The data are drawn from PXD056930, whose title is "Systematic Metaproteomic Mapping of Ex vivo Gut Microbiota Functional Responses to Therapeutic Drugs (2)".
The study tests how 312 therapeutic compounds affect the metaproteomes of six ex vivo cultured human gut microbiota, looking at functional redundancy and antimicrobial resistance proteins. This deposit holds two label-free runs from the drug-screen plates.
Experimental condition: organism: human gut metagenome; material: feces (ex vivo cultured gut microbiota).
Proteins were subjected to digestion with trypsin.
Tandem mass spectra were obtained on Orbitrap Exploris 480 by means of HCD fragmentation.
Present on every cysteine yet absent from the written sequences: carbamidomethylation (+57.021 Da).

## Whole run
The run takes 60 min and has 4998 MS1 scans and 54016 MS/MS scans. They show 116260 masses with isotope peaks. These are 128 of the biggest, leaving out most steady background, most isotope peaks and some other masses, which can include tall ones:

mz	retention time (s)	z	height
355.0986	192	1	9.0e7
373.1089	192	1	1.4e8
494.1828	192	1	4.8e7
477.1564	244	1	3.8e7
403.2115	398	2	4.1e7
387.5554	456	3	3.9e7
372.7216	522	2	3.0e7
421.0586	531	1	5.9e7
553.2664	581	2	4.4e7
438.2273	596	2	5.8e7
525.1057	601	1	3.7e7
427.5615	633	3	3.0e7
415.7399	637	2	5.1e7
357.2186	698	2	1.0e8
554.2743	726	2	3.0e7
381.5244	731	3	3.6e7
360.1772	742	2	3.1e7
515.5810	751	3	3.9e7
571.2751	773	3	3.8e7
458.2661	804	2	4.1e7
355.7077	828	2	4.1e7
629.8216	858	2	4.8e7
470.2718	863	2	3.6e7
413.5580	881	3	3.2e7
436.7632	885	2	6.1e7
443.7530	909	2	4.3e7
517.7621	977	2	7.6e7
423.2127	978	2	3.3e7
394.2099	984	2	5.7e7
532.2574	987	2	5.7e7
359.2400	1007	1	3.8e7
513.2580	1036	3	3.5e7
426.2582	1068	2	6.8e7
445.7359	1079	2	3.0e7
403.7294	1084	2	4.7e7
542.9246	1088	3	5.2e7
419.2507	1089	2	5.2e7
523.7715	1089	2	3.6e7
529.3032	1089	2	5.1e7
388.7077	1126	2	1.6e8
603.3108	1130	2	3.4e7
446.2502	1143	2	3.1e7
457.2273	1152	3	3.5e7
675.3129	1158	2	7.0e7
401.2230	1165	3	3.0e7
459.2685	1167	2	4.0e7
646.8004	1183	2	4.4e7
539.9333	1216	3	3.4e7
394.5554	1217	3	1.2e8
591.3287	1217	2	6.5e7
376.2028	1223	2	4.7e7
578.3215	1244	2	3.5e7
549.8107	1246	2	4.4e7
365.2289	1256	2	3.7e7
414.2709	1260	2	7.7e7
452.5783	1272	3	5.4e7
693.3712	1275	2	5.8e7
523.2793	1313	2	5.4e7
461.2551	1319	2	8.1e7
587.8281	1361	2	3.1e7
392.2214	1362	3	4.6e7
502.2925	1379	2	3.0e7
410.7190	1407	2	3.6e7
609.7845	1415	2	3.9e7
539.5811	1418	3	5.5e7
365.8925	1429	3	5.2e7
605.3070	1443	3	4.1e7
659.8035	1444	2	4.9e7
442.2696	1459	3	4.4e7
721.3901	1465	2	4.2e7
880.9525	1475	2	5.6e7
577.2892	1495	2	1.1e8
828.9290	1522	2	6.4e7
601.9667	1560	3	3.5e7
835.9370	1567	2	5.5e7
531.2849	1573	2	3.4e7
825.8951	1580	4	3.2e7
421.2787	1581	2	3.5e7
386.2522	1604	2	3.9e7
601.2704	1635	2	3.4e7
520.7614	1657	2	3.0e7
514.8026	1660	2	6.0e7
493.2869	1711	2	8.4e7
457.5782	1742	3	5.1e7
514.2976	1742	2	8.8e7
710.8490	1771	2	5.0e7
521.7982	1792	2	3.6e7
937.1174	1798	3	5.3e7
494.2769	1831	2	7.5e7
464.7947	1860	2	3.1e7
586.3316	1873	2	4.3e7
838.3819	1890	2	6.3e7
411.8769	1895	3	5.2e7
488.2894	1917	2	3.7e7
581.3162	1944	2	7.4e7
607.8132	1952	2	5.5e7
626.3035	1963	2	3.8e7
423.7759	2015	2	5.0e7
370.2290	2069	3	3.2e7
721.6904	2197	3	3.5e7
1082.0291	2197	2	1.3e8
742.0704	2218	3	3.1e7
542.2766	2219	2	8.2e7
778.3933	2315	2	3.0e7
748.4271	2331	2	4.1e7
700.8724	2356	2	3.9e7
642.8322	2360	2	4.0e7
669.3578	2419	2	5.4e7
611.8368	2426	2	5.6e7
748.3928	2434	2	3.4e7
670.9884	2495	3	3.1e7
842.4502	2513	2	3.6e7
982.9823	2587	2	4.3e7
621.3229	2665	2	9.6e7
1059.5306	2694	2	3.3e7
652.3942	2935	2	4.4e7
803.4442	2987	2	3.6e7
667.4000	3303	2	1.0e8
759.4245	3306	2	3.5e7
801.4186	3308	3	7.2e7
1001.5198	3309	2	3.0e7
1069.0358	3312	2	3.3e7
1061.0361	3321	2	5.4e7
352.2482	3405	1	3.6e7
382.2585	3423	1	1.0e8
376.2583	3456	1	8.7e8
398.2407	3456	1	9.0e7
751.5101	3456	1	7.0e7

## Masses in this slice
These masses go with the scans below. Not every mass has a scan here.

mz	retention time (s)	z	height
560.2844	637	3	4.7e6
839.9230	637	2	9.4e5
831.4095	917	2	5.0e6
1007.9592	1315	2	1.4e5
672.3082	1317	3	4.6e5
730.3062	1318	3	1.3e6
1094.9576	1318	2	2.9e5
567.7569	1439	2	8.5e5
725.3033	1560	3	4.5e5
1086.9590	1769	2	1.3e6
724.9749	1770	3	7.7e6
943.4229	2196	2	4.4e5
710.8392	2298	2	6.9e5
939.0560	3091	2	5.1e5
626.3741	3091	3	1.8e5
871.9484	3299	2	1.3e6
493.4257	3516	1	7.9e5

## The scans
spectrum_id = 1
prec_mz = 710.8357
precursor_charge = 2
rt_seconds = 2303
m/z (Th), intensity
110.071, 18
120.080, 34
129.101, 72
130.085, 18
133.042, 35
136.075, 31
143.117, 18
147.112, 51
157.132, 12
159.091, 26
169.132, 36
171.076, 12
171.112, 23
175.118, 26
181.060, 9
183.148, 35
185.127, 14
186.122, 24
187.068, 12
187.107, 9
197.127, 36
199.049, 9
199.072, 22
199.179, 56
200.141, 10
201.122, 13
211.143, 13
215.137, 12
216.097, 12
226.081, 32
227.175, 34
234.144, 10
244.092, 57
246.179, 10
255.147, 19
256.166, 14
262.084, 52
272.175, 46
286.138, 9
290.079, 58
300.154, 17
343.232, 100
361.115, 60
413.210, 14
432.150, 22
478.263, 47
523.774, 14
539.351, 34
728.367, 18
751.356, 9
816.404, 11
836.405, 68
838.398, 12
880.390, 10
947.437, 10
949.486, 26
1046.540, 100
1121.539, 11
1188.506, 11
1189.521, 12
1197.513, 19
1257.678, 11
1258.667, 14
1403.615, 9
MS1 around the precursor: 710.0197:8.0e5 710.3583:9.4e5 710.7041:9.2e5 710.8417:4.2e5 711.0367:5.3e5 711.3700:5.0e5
Peak annotations:
immonium C(cam): 133.042
y1: 175.118
a2: 216.097
b2-H2O: 226.081
b2: 244.092
y9²⁺: 523.774
y7: 836.405
y8: 949.486
y9: 1046.540
Top candidate: ENMPIGCMVTLR (0.90)

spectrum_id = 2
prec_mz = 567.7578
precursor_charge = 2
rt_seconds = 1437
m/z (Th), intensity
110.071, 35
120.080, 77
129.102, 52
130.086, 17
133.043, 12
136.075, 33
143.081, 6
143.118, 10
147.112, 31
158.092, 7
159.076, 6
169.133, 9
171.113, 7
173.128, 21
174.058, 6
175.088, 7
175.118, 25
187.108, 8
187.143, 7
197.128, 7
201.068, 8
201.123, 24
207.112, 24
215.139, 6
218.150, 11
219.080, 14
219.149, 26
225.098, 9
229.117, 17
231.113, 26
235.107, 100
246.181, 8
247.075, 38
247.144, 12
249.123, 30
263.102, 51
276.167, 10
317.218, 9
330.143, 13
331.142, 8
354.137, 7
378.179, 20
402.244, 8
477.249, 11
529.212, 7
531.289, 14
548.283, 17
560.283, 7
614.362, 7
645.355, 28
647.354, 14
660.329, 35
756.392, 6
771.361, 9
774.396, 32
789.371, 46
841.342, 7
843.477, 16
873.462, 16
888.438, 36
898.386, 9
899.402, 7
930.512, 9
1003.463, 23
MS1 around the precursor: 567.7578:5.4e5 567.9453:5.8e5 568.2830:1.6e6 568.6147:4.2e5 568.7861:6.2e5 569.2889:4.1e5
Peak annotations:
y1-NH3: 158.092
y1: 175.118
a2: 219.080
b2: 247.075
y3: 402.244
y4: 531.289
y5: 660.329
y6-H2O: 771.361
y6: 789.371
y7: 888.438
y8: 1003.463
Top candidate: MDVEEEINR (0.99)

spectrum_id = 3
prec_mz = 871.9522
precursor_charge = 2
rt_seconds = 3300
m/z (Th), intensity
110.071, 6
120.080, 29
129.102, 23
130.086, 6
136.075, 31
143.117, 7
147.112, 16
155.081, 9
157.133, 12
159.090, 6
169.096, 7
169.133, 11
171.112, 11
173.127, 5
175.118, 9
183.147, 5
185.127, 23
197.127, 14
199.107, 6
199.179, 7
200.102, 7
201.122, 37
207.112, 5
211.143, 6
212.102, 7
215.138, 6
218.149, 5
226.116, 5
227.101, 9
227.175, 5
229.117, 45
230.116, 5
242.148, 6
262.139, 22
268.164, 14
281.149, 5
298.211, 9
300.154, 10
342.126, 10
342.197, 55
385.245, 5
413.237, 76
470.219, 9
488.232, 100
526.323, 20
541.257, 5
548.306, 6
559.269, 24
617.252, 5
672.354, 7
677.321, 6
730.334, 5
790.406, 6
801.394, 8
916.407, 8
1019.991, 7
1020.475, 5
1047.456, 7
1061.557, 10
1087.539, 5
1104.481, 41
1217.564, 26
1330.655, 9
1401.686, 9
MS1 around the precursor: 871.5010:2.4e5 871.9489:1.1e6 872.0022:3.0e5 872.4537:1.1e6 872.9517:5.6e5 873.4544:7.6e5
Peak annotations:
y1-H2O: 129.102
y1-NH3: 130.086
LG-CO internal: 143.117
y1: 147.112
IA-CO internal: 157.133
AP internal: 169.096
LG internal: 171.112
IA internal: 185.127
PE-CO internal: 199.107
II-CO internal: 199.179
a2: 201.122
PE internal: 227.101
II internal: 227.175
b2: 229.117
y2: 262.139
IIA internal: 298.211
PED internal: 342.126
b3: 342.197
a4: 385.245
b4: 413.237
y4-H2O: 470.219
y4: 488.232
b5: 526.323
y5-H2O: 541.257
y5: 559.269
y6: 672.354
y7: 801.394
y9: 1047.456
y10: 1104.481
y11: 1217.564
y12: 1330.655
y13: 1401.686
Top candidate: DIIAILGMDELAPEDK (0.99)

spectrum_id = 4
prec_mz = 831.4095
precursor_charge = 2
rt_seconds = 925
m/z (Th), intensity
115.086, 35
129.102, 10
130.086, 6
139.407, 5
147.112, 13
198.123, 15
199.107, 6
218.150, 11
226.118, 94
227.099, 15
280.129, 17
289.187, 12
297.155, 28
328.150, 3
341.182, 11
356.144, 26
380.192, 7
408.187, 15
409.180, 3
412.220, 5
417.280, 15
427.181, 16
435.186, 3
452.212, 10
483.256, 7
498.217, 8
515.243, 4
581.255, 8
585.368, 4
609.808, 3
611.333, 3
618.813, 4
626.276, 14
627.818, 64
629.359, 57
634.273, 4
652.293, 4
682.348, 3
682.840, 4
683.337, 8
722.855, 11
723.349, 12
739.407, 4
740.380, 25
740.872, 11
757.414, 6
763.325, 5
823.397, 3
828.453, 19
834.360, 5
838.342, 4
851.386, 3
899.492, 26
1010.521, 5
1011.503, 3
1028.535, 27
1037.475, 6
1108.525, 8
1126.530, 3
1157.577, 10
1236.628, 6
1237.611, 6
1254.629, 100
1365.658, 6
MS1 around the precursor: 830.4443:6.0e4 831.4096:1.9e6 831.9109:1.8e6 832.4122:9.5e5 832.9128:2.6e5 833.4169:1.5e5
Peak annotations:
y1-H2O: 129.102
y1-NH3: 130.086
y1: 147.112
PQ-CO internal: 198.123
y2: 218.150
PQ internal: 226.118
b3: 280.129
y3: 289.187
APQ internal: 297.155
PDK internal: 341.182
PEE internal: 356.144
a4: 380.192
b4: 408.187
PDKA internal: 412.220
y4: 417.280
PEEA internal: 427.181
PQPE internal: 452.212
PDKAA internal: 483.256
PEEAA internal: 498.217
PQPEE internal: 581.255
y12-H2O²⁺: 618.813
PEEAAQ internal: 626.276
y12²⁺: 627.818
y6: 629.359
PQPEEA internal: 652.293
y13-H2O²⁺: 682.840
y13-NH3²⁺: 683.337
y7-H2O: 739.407
y14²⁺: 740.380
y7: 757.414
b7: 763.325
y8: 828.453
b8: 834.360
y9: 899.492
y10-H2O: 1010.521
y10-NH3: 1011.503
y10: 1028.535
y11: 1157.577
y12-H2O: 1236.628
y12-NH3: 1237.611
y12: 1254.629
y13-NH3: 1365.658
Top candidate: [-17.0265]-QAPQPEEAAQPDKAAK (0.99)

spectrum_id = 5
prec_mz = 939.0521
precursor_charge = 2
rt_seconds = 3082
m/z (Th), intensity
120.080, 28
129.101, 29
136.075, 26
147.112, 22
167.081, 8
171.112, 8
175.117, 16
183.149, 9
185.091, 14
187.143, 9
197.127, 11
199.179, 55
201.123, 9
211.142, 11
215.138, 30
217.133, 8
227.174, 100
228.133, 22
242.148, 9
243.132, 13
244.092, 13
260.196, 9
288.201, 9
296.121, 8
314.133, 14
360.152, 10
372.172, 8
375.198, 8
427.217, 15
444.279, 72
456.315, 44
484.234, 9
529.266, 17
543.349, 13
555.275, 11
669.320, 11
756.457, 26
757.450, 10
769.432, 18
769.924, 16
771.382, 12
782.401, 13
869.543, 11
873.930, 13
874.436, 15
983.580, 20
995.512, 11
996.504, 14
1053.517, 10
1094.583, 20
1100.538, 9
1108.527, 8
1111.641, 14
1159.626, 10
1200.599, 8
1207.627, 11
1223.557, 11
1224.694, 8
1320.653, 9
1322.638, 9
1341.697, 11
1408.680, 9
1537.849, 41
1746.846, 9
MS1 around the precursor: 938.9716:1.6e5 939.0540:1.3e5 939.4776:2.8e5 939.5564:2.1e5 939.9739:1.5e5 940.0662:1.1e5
Peak annotations:
y1-H2O: 129.101
y1: 147.112
a2: 199.179
b2: 227.174
LGG internal: 228.133
y2: 260.196
PSE-H2O internal: 296.121
PSE internal: 314.133
IPSE internal: 427.217
y4: 444.279
y5: 543.349
PSELQ internal: 555.275
PSELQN internal: 669.320
y8: 756.457
y15²⁺: 769.432
y9: 869.543
y10: 983.580
y11: 1111.641
y15: 1537.849
Top candidate: IIIPSELQNLGGVVPSIK (0.90)

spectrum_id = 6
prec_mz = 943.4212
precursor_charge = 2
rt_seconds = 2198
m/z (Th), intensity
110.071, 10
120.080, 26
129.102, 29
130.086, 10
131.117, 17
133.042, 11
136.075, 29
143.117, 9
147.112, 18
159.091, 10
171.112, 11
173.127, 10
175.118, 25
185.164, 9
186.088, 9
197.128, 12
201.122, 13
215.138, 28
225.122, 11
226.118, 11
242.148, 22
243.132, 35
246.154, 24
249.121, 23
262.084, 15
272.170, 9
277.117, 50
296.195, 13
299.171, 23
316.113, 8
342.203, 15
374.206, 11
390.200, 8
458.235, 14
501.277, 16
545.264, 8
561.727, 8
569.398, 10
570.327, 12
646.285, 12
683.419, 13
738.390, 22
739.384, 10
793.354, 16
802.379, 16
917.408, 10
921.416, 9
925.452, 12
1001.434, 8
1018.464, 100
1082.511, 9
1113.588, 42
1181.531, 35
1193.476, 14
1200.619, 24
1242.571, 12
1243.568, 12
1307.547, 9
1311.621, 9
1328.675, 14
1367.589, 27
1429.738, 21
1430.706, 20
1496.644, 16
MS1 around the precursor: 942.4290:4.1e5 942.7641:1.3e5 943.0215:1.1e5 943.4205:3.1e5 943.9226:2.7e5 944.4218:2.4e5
Peak annotations:
immonium F: 120.080
immonium Y: 136.075
y1: 175.118
y2: 246.154
a2: 249.121
b2: 277.117
EGE internal: 316.113
b3: 390.200
y6: 646.285
y7: 793.354
y8: 921.416
y9-NH3: 1001.434
y9: 1018.464
y10: 1181.531
y12: 1367.589
y13: 1496.644
Top candidate: FEIEGEYPQFGNNDAR (0.99)

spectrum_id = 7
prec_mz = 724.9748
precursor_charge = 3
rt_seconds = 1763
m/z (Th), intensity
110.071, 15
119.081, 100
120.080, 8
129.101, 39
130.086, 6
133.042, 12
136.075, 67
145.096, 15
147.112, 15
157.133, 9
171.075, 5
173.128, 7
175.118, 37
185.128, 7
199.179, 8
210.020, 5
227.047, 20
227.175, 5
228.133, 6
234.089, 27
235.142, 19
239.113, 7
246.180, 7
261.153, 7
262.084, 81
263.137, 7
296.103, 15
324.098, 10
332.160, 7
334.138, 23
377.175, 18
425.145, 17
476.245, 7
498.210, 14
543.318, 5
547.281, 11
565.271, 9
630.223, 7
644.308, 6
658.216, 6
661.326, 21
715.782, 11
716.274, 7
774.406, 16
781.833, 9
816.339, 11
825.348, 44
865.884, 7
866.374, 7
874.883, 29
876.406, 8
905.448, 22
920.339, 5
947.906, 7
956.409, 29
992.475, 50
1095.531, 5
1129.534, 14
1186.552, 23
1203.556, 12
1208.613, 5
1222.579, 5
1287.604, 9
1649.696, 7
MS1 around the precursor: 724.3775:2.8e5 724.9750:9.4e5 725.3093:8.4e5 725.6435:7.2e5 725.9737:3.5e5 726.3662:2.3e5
Peak annotations:
immonium H: 110.071
immonium C(cam): 133.042
immonium Y: 136.075
y1: 175.118
LN internal: 228.133
a2: 234.089
YV-CO internal: 235.142
b2: 262.084
YV internal: 263.137
CY-CO internal: 296.103
CY internal: 324.098
SML internal: 332.160
y3: 377.175
b3: 425.145
y4: 476.245
y5: 547.281
y10²⁺: 565.271
y12²⁺: 644.308
y6: 661.326
y7: 774.406
y14²⁺: 781.833
y15-H2O²⁺: 816.339
y15²⁺: 825.348
y16-H2O²⁺: 865.884
y16-NH3²⁺: 866.374
y16²⁺: 874.883
y8: 905.448
y17-NH3²⁺: 947.906
y17²⁺: 956.409
y9: 992.475
y10: 1129.534
y11: 1186.552
y12: 1287.604
y15: 1649.696
Top candidate: TCYVSDCTGHSMLNAVSDR (0.99)

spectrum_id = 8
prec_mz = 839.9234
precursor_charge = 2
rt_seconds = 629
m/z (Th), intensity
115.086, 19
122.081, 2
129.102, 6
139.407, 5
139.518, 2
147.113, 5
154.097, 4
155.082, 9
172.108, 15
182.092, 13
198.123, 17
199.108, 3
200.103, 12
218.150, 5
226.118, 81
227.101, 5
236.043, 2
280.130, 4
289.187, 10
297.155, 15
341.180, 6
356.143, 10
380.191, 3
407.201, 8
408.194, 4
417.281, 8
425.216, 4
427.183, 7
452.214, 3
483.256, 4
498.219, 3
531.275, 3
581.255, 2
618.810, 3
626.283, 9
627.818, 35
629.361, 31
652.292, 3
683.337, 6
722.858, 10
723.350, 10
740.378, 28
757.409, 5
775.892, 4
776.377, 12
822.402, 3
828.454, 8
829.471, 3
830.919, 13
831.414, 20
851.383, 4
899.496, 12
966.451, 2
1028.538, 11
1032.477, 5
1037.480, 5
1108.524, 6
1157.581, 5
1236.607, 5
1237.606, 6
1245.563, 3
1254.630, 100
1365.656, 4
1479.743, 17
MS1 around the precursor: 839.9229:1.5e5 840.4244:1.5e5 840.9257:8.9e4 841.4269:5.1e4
Compared with scan 4, this peptide measures about 17.03 Da heavier. Recurring here: that scan's y6, y8, y9, y10, y11, y12, y12²⁺ and y14²⁺. Shifted by that mass: scan 4's b3 to 297.155, b4 to 425.216, b8 to 851.383.
Peak annotations:
y1-H2O: 129.102
y1: 147.113
a2: 172.108
b2-H2O: 182.092
PQ-CO internal: 198.123
PE-CO internal: 199.108
b2: 200.103
y2: 218.150
PQ internal: 226.118
PE internal: 227.101
b3-NH3: 280.130
y3: 289.187
b3: 297.155
PDK internal: 341.180
PEE internal: 356.143
b4-H2O: 407.201
y4: 417.281
b4: 425.216
PEEA internal: 427.183
PQPE internal: 452.214
PDKAA internal: 483.256
PEEAA internal: 498.219
PQPEE internal: 581.255
y12-H2O²⁺: 618.810
y12²⁺: 627.818
y6: 629.361
PQPEEA internal: 652.292
y13-NH3²⁺: 683.337
y14²⁺: 740.378
y15²⁺: 775.892
y8: 828.454
parent-H2O²⁺: 830.919
parent-NH3²⁺: 831.414
b8: 851.383
y9: 899.496
y10: 1028.538
b10-H2O: 1032.477
y11: 1157.581
y12-H2O: 1236.607
y12-NH3: 1237.606
y12: 1254.630
y13-NH3: 1365.656
y14: 1479.743
Top candidate: QAPQPEEAAQPDKAAK (0.99)

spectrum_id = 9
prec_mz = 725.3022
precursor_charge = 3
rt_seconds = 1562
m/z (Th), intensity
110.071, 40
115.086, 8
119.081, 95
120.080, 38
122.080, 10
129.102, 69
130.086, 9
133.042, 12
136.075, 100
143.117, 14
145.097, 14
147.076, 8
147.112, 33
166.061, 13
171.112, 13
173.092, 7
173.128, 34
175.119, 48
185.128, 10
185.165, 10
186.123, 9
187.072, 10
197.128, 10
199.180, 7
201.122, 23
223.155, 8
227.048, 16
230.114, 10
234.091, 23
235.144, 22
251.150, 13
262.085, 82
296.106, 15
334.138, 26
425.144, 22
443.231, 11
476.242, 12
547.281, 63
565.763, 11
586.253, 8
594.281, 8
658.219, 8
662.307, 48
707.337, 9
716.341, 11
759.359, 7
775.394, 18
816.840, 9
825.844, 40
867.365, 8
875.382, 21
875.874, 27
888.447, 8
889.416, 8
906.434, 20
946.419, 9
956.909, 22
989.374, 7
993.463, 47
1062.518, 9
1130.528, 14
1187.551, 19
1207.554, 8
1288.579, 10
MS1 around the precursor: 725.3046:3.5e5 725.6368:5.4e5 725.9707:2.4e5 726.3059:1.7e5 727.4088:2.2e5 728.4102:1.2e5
Against scan 7, this peptide measures about 0.98 Da heavier. Shared peaks include scan 7's b2, b3, y1, y4 and y5. Moved by the same mass: scan 7's y6 to 662.307, y7 to 775.394, y8 to 906.434, y9 to 993.463, y10 to 1130.528.
Peak annotations:
immonium H: 110.071
immonium C(cam): 133.042
immonium Y: 136.075
AV-CO internal: 143.117
AV internal: 171.112
y1: 175.119
N[+0.9840]A internal: 187.072
y4-NH3²⁺: 230.114
a2: 234.091
b2: 262.085
b3: 425.144
y4: 476.242
y5: 547.281
y10²⁺: 565.763
y11²⁺: 594.281
y6: 662.307
y7: 775.394
y15-H2O²⁺: 816.840
y15²⁺: 825.844
y16²⁺: 875.382
y8-NH3: 889.416
y8: 906.434
y17²⁺: 956.909
y9: 993.463
y10: 1130.528
y11: 1187.551
y12: 1288.579
Top candidate: TCYVSDCTGHSMLN[+0.9840]AVSDR (0.99)

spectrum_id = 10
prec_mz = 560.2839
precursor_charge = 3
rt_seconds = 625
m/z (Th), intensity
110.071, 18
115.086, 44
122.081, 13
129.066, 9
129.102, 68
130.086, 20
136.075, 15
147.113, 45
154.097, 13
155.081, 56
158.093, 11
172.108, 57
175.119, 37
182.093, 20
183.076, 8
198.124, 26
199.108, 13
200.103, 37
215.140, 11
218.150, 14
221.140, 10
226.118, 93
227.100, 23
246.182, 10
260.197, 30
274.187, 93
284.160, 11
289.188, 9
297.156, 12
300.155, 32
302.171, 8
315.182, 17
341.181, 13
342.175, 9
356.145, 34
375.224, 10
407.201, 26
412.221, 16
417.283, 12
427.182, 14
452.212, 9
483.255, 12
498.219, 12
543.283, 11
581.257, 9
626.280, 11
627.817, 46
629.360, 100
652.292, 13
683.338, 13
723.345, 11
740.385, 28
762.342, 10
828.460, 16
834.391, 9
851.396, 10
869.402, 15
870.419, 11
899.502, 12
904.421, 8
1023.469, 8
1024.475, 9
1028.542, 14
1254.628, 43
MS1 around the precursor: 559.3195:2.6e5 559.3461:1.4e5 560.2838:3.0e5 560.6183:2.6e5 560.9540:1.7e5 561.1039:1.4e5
The same neutral mass as scan 8, at another charge and at about the same time. The peaks in common include that scan's y4, y6, y8, y9, y10, y12, y12²⁺ and y14²⁺.
Peak annotations:
y1-H2O: 129.102
y1-NH3: 130.086
y1: 147.113
a2: 172.108
b2-H2O: 182.093
b2-NH3: 183.076
b2: 200.103
y2: 218.150
y3: 289.188
b3: 297.156
y6²⁺: 315.182
PDK internal: 341.181
PEE internal: 356.145
b4-H2O: 407.201
PDKA internal: 412.221
y4: 417.283
PEEA internal: 427.182
PQPE internal: 452.212
PDKAA internal: 483.255
PEEAA internal: 498.219
PQPEE internal: 581.257
PEEAAQ internal: 626.280
y12²⁺: 627.817
y6: 629.360
PQPEEA internal: 652.292
y13-NH3²⁺: 683.338
y14²⁺: 740.385
b7-H2O: 762.342
y8: 828.460
b8: 851.396
y9: 899.502
b9-H2O: 904.421
y10: 1028.542
y12: 1254.628
Top candidate: QAPQPEEAAQPDKAAK (0.99)

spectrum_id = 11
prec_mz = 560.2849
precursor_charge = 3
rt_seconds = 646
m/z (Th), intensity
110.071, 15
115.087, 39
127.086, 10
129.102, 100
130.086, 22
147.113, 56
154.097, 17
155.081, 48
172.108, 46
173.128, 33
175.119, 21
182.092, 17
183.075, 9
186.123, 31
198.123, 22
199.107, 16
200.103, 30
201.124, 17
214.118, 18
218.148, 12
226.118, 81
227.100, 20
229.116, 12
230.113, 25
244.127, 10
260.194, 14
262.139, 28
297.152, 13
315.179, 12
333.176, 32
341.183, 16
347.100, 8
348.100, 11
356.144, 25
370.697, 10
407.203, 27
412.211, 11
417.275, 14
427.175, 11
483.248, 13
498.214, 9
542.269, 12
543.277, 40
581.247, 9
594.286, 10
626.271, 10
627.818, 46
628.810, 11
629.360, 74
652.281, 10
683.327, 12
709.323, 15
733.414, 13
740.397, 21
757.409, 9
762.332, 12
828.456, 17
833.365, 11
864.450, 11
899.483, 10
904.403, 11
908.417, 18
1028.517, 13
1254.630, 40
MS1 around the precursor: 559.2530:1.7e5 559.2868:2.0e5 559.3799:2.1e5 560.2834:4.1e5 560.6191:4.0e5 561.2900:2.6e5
The same neutral mass as scan 8, at another charge and at about the same time. Shared peaks include scan 8's y2, y4, y6, y8, y9, y10, y12 and y12²⁺.
Peak annotations:
y1-H2O: 129.102
y1-NH3: 130.086
y1: 147.113
a2: 172.108
b2-H2O: 182.092
b2-NH3: 183.075
b2: 200.103
y2-NH3: 201.124
y2: 218.148
b3: 297.152
y6²⁺: 315.179
PEE internal: 356.144
y7-NH3²⁺: 370.697
b4-H2O: 407.203
y4: 417.275
PDKAA internal: 483.248
PEEAA internal: 498.214
PQPEE internal: 581.247
PEEAAQ internal: 626.271
y12²⁺: 627.818
y6: 629.360
y13-NH3²⁺: 683.327
y7-NH3: 740.397
y7: 757.409
b7-H2O: 762.332
y8: 828.456
b8-H2O: 833.365
y9: 899.483
b9-H2O: 904.403
y10: 1028.517
y12: 1254.630
Top candidate: QAPQPEEAAQPDKAAK (0.99)

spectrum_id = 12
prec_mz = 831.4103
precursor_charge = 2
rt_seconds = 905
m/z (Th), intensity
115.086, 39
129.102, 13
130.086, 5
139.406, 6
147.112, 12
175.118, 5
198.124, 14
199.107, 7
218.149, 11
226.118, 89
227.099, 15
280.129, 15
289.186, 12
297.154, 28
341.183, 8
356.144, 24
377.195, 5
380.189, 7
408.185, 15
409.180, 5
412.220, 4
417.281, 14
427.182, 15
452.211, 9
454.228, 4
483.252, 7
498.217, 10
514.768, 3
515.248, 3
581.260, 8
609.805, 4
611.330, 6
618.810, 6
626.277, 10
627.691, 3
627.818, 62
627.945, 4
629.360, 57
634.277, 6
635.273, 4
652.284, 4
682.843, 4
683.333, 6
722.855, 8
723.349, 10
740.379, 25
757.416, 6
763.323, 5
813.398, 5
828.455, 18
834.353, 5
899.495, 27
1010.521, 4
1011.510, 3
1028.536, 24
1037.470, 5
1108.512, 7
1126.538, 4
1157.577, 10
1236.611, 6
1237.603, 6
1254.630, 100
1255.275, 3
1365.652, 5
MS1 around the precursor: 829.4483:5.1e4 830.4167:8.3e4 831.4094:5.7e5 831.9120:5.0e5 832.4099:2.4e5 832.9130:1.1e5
Same precursor as scan 4 and at about the same time. The peaks in common include that scan's y7, y8, y9, y10, y11, y12, y12²⁺ and y14²⁺.
Peak annotations:
y1-H2O: 129.102
y1-NH3: 130.086
y1: 147.112
PQ-CO internal: 198.124
y2: 218.149
PQ internal: 226.118
b3: 280.129
y3: 289.186
APQ internal: 297.154
PDK internal: 341.183
PEE internal: 356.144
a4: 380.189
b4: 408.185
PDKA internal: 412.220
y4: 417.281
PEEA internal: 427.182
PQPE internal: 452.211
PDKAA internal: 483.252
PEEAA internal: 498.217
y10²⁺: 514.768
y12-H2O²⁺: 618.810
PEEAAQ internal: 626.277
y12²⁺: 627.818
y6: 629.360
b6: 634.277
y13-H2O²⁺: 682.843
y13-NH3²⁺: 683.333
y14²⁺: 740.379
y7: 757.416
b7: 763.323
y8: 828.455
b8: 834.353
y9: 899.495
y10-H2O: 1010.521
y10-NH3: 1011.510
y10: 1028.536
y11: 1157.577
y12-H2O: 1236.611
y12-NH3: 1237.603
y12: 1254.630
y13-NH3: 1365.652
Top candidate: [-17.0265]-QAPQPEEAAQPDKAAK (0.99)

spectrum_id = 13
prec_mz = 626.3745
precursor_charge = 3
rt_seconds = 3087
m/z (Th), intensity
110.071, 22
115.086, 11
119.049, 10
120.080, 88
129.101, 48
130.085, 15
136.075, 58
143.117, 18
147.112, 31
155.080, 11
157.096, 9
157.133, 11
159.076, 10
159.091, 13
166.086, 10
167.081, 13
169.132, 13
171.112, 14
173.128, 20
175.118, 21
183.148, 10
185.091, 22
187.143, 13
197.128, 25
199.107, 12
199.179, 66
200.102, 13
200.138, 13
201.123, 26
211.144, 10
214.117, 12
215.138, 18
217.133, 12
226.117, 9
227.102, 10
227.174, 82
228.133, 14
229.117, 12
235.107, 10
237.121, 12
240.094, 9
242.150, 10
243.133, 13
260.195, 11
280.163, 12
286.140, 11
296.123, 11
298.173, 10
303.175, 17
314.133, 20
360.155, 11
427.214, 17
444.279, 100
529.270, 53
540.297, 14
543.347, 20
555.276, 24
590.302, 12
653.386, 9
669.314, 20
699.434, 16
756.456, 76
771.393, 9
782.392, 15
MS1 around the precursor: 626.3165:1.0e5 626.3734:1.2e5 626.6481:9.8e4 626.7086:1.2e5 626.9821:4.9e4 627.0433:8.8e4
The same neutral mass as scan 5, in a different charge state and at about the same time. The peaks in common include scan 5's b2, y1, y2, y4, y5 and y8.
Peak annotations:
y1-H2O: 129.101
y1-NH3: 130.085
y1: 147.112
a2: 199.179
GGV internal: 214.117
b2: 227.174
LGG internal: 228.133
y2: 260.195
IPS-H2O internal: 280.163
PSE-H2O internal: 296.123
IPS internal: 298.173
PSE internal: 314.133
IPSE internal: 427.214
y4: 444.279
y5: 543.347
PSELQ internal: 555.276
b6: 653.386
PSELQN internal: 669.314
y7: 699.434
y8: 756.456
Top candidate: IIIPSELQNLGGVVPSIK (0.90)

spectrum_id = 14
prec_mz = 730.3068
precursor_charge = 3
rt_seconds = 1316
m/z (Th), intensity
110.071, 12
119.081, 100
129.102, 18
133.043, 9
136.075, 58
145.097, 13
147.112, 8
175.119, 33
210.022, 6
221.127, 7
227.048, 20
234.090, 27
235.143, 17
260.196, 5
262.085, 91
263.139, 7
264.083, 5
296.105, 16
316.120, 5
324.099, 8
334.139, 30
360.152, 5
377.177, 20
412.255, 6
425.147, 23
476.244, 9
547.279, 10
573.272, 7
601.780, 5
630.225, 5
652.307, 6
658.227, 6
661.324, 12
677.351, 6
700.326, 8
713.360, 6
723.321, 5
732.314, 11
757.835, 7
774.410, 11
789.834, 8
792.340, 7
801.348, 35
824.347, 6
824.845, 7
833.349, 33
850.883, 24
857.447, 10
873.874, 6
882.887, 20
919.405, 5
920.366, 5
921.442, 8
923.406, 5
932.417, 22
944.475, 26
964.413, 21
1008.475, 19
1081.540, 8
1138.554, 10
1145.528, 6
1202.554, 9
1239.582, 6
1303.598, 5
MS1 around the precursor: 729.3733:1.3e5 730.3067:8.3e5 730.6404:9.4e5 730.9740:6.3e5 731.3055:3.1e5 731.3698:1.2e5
Against scan 7, this peptide measures about 16.00 Da heavier. Recurring here: that scan's b2, b3, y1, y3, y4, y5, y6 and y7. Moved by the same mass, divided by the ion's charge: that scan's y8 to 921.442, y9 to 1008.475, y10 to 1145.528, y10²⁺ to 573.272, y11 to 1202.554.
Peak annotations:
immonium H: 110.071
immonium C(cam): 133.043
immonium Y: 136.075
y1: 175.119
a2: 234.090
YV-CO internal: 235.143
b2: 262.085
YV internal: 263.139
CY-CO internal: 296.105
CY internal: 324.099
y3-NH3: 360.152
y3: 377.177
b3: 425.147
y4: 476.244
y5: 547.279
y10²⁺: 573.272
y11²⁺: 601.780
y12²⁺: 652.307
y6: 661.324
y13-H2O²⁺: 723.321
y13²⁺: 732.314
y14-CH4SO²⁺: 757.835
y7: 774.410
y14²⁺: 789.834
y15-CH4SO²⁺: 801.348
y15-H2O²⁺: 824.347
y15-H2O²⁺+i: 824.845
y15²⁺: 833.349
y16-CH4SO²⁺: 850.883
y8-CH4SO: 857.447
y16-H2O²⁺: 873.874
y16²⁺: 882.887
y8: 921.442
y17-CH4SO²⁺: 932.417
y9-CH4SO: 944.475
y17²⁺: 964.413
y9: 1008.475
y10-CH4SO: 1081.540
y11-CH4SO: 1138.554
y10: 1145.528
y11: 1202.554
y12: 1303.598
Top candidate: TCYVSDCTGHSM[+15.9949]LNAVSDR (0.99)

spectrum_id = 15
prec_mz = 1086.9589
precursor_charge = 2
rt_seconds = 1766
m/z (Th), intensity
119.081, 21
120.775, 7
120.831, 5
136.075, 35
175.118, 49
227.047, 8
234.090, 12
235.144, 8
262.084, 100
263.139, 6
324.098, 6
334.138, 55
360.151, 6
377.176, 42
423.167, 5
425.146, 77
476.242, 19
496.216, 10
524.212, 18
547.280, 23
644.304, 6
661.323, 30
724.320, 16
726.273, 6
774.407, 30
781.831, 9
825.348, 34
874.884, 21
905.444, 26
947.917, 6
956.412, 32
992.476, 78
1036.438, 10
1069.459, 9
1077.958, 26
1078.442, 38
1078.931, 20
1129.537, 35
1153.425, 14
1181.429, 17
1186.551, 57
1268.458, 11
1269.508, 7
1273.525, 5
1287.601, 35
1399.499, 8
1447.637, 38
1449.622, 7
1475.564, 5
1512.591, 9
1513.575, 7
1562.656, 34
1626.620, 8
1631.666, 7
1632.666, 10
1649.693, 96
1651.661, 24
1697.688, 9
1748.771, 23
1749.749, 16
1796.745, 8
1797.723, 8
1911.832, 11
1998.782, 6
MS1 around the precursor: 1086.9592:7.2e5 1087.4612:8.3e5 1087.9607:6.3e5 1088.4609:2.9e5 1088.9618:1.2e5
The same neutral mass as scan 7, in a different charge state and at about the same time. Recurring here: that scan's y11, y12, y12²⁺, y14²⁺, y15, y15²⁺, y16²⁺ and y17²⁺.
Peak annotations:
immonium Y: 136.075
y1: 175.118
a2: 234.090
YV-CO internal: 235.144
b2: 262.084
YV internal: 263.139
CY internal: 324.098
y3-NH3: 360.151
y3: 377.176
CYV internal: 423.167
b3: 425.146
y4: 476.242
a4: 496.216
b4: 524.212
y5: 547.280
y12²⁺: 644.304
y6: 661.323
y13²⁺: 724.320
b6: 726.273
y7: 774.407
y14²⁺: 781.831
y15²⁺: 825.348
y16²⁺: 874.884
y8: 905.444
y17²⁺: 956.412
y9: 992.476
y18²⁺: 1036.438
parent-H2O²⁺: 1077.958
parent-NH3²⁺: 1078.442
y10: 1129.537
b10: 1181.429
y11: 1186.551
b11: 1268.458
y12: 1287.601
b12: 1399.499
y13: 1447.637
b13: 1512.591
y14: 1562.656
b14: 1626.620
y15-H2O: 1631.666
y15-NH3: 1632.666
y15: 1649.693
y16: 1748.771
b16: 1796.745
y17: 1911.832
b18: 1998.782
Top candidate: TCYVSDCTGHSMLNAVSDR (0.99)

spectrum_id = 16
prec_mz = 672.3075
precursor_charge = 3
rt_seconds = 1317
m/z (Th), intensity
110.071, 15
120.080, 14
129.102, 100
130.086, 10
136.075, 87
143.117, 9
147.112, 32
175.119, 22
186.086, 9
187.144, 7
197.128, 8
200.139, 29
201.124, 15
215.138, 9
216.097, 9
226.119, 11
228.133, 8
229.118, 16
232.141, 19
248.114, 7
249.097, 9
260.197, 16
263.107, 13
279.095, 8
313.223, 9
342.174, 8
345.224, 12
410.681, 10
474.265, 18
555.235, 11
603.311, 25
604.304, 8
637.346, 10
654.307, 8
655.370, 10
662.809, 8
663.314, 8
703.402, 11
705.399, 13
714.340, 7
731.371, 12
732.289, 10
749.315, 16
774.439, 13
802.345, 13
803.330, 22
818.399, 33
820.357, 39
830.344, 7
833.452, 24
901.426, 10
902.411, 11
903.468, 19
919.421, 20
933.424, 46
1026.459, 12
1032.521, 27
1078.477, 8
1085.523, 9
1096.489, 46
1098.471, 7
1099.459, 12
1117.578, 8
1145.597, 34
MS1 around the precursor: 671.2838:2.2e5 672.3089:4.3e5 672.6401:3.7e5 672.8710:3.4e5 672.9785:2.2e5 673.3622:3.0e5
Peak annotations:
immonium H: 110.071
immonium Y: 136.075
y1: 175.119
SQ internal: 216.097
y2: 232.141
b2-H2O: 248.114
b2-NH3: 249.097
YD internal: 279.095
y3: 345.224
b8²⁺: 410.681
y4: 474.265
y5: 603.311
y6-NH3: 714.340
y6: 731.371
b7-NH3: 732.289
b7: 749.315
b8-H2O: 802.345
b8-NH3: 803.330
y7: 818.399
b8: 820.357
b9-H2O: 901.426
b9-NH3: 902.411
b9: 919.421
y8: 933.424
y9-H2O: 1078.477
y9: 1096.489
Top candidate: QHPAEGEAVYDSQEEIGR (0.99)
Probably mixed in: AKLEEAGASVELK, 2+, precursor 672.87. Ions: y1 147.112, b2 200.139, y2 260.197, b3 313.223, y7 703.402, y8 774.439, y10 1032.521, y11 1145.597

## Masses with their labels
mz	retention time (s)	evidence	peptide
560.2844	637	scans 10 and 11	QAPQPEEAAQPDKAAK
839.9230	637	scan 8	QAPQPEEAAQPDKAAK
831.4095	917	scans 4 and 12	[-17.0265]-QAPQPEEAAQPDKAAK
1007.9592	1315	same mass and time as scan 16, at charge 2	QHPAEGEAVYDSQEEIGR
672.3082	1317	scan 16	QHPAEGEAVYDSQEEIGR
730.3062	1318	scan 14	TCYVSDCTGHSM[+15.9949]LNAVSDR
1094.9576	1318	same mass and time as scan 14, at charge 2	TCYVSDCTGHSM[+15.9949]LNAVSDR
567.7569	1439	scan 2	MDVEEEINR
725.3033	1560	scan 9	TCYVSDCTGHSMLN[+0.9840]AVSDR
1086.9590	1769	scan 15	TCYVSDCTGHSMLNAVSDR
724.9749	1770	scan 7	TCYVSDCTGHSMLNAVSDR
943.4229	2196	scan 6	FEIEGEYPQFGNNDAR
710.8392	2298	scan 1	ENMPIGCMVTLR
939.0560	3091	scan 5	IIIPSELQNLGGVVPSIK
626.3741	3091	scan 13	IIIPSELQNLGGVVPSIK
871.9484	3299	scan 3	DIIAILGMDELAPEDK
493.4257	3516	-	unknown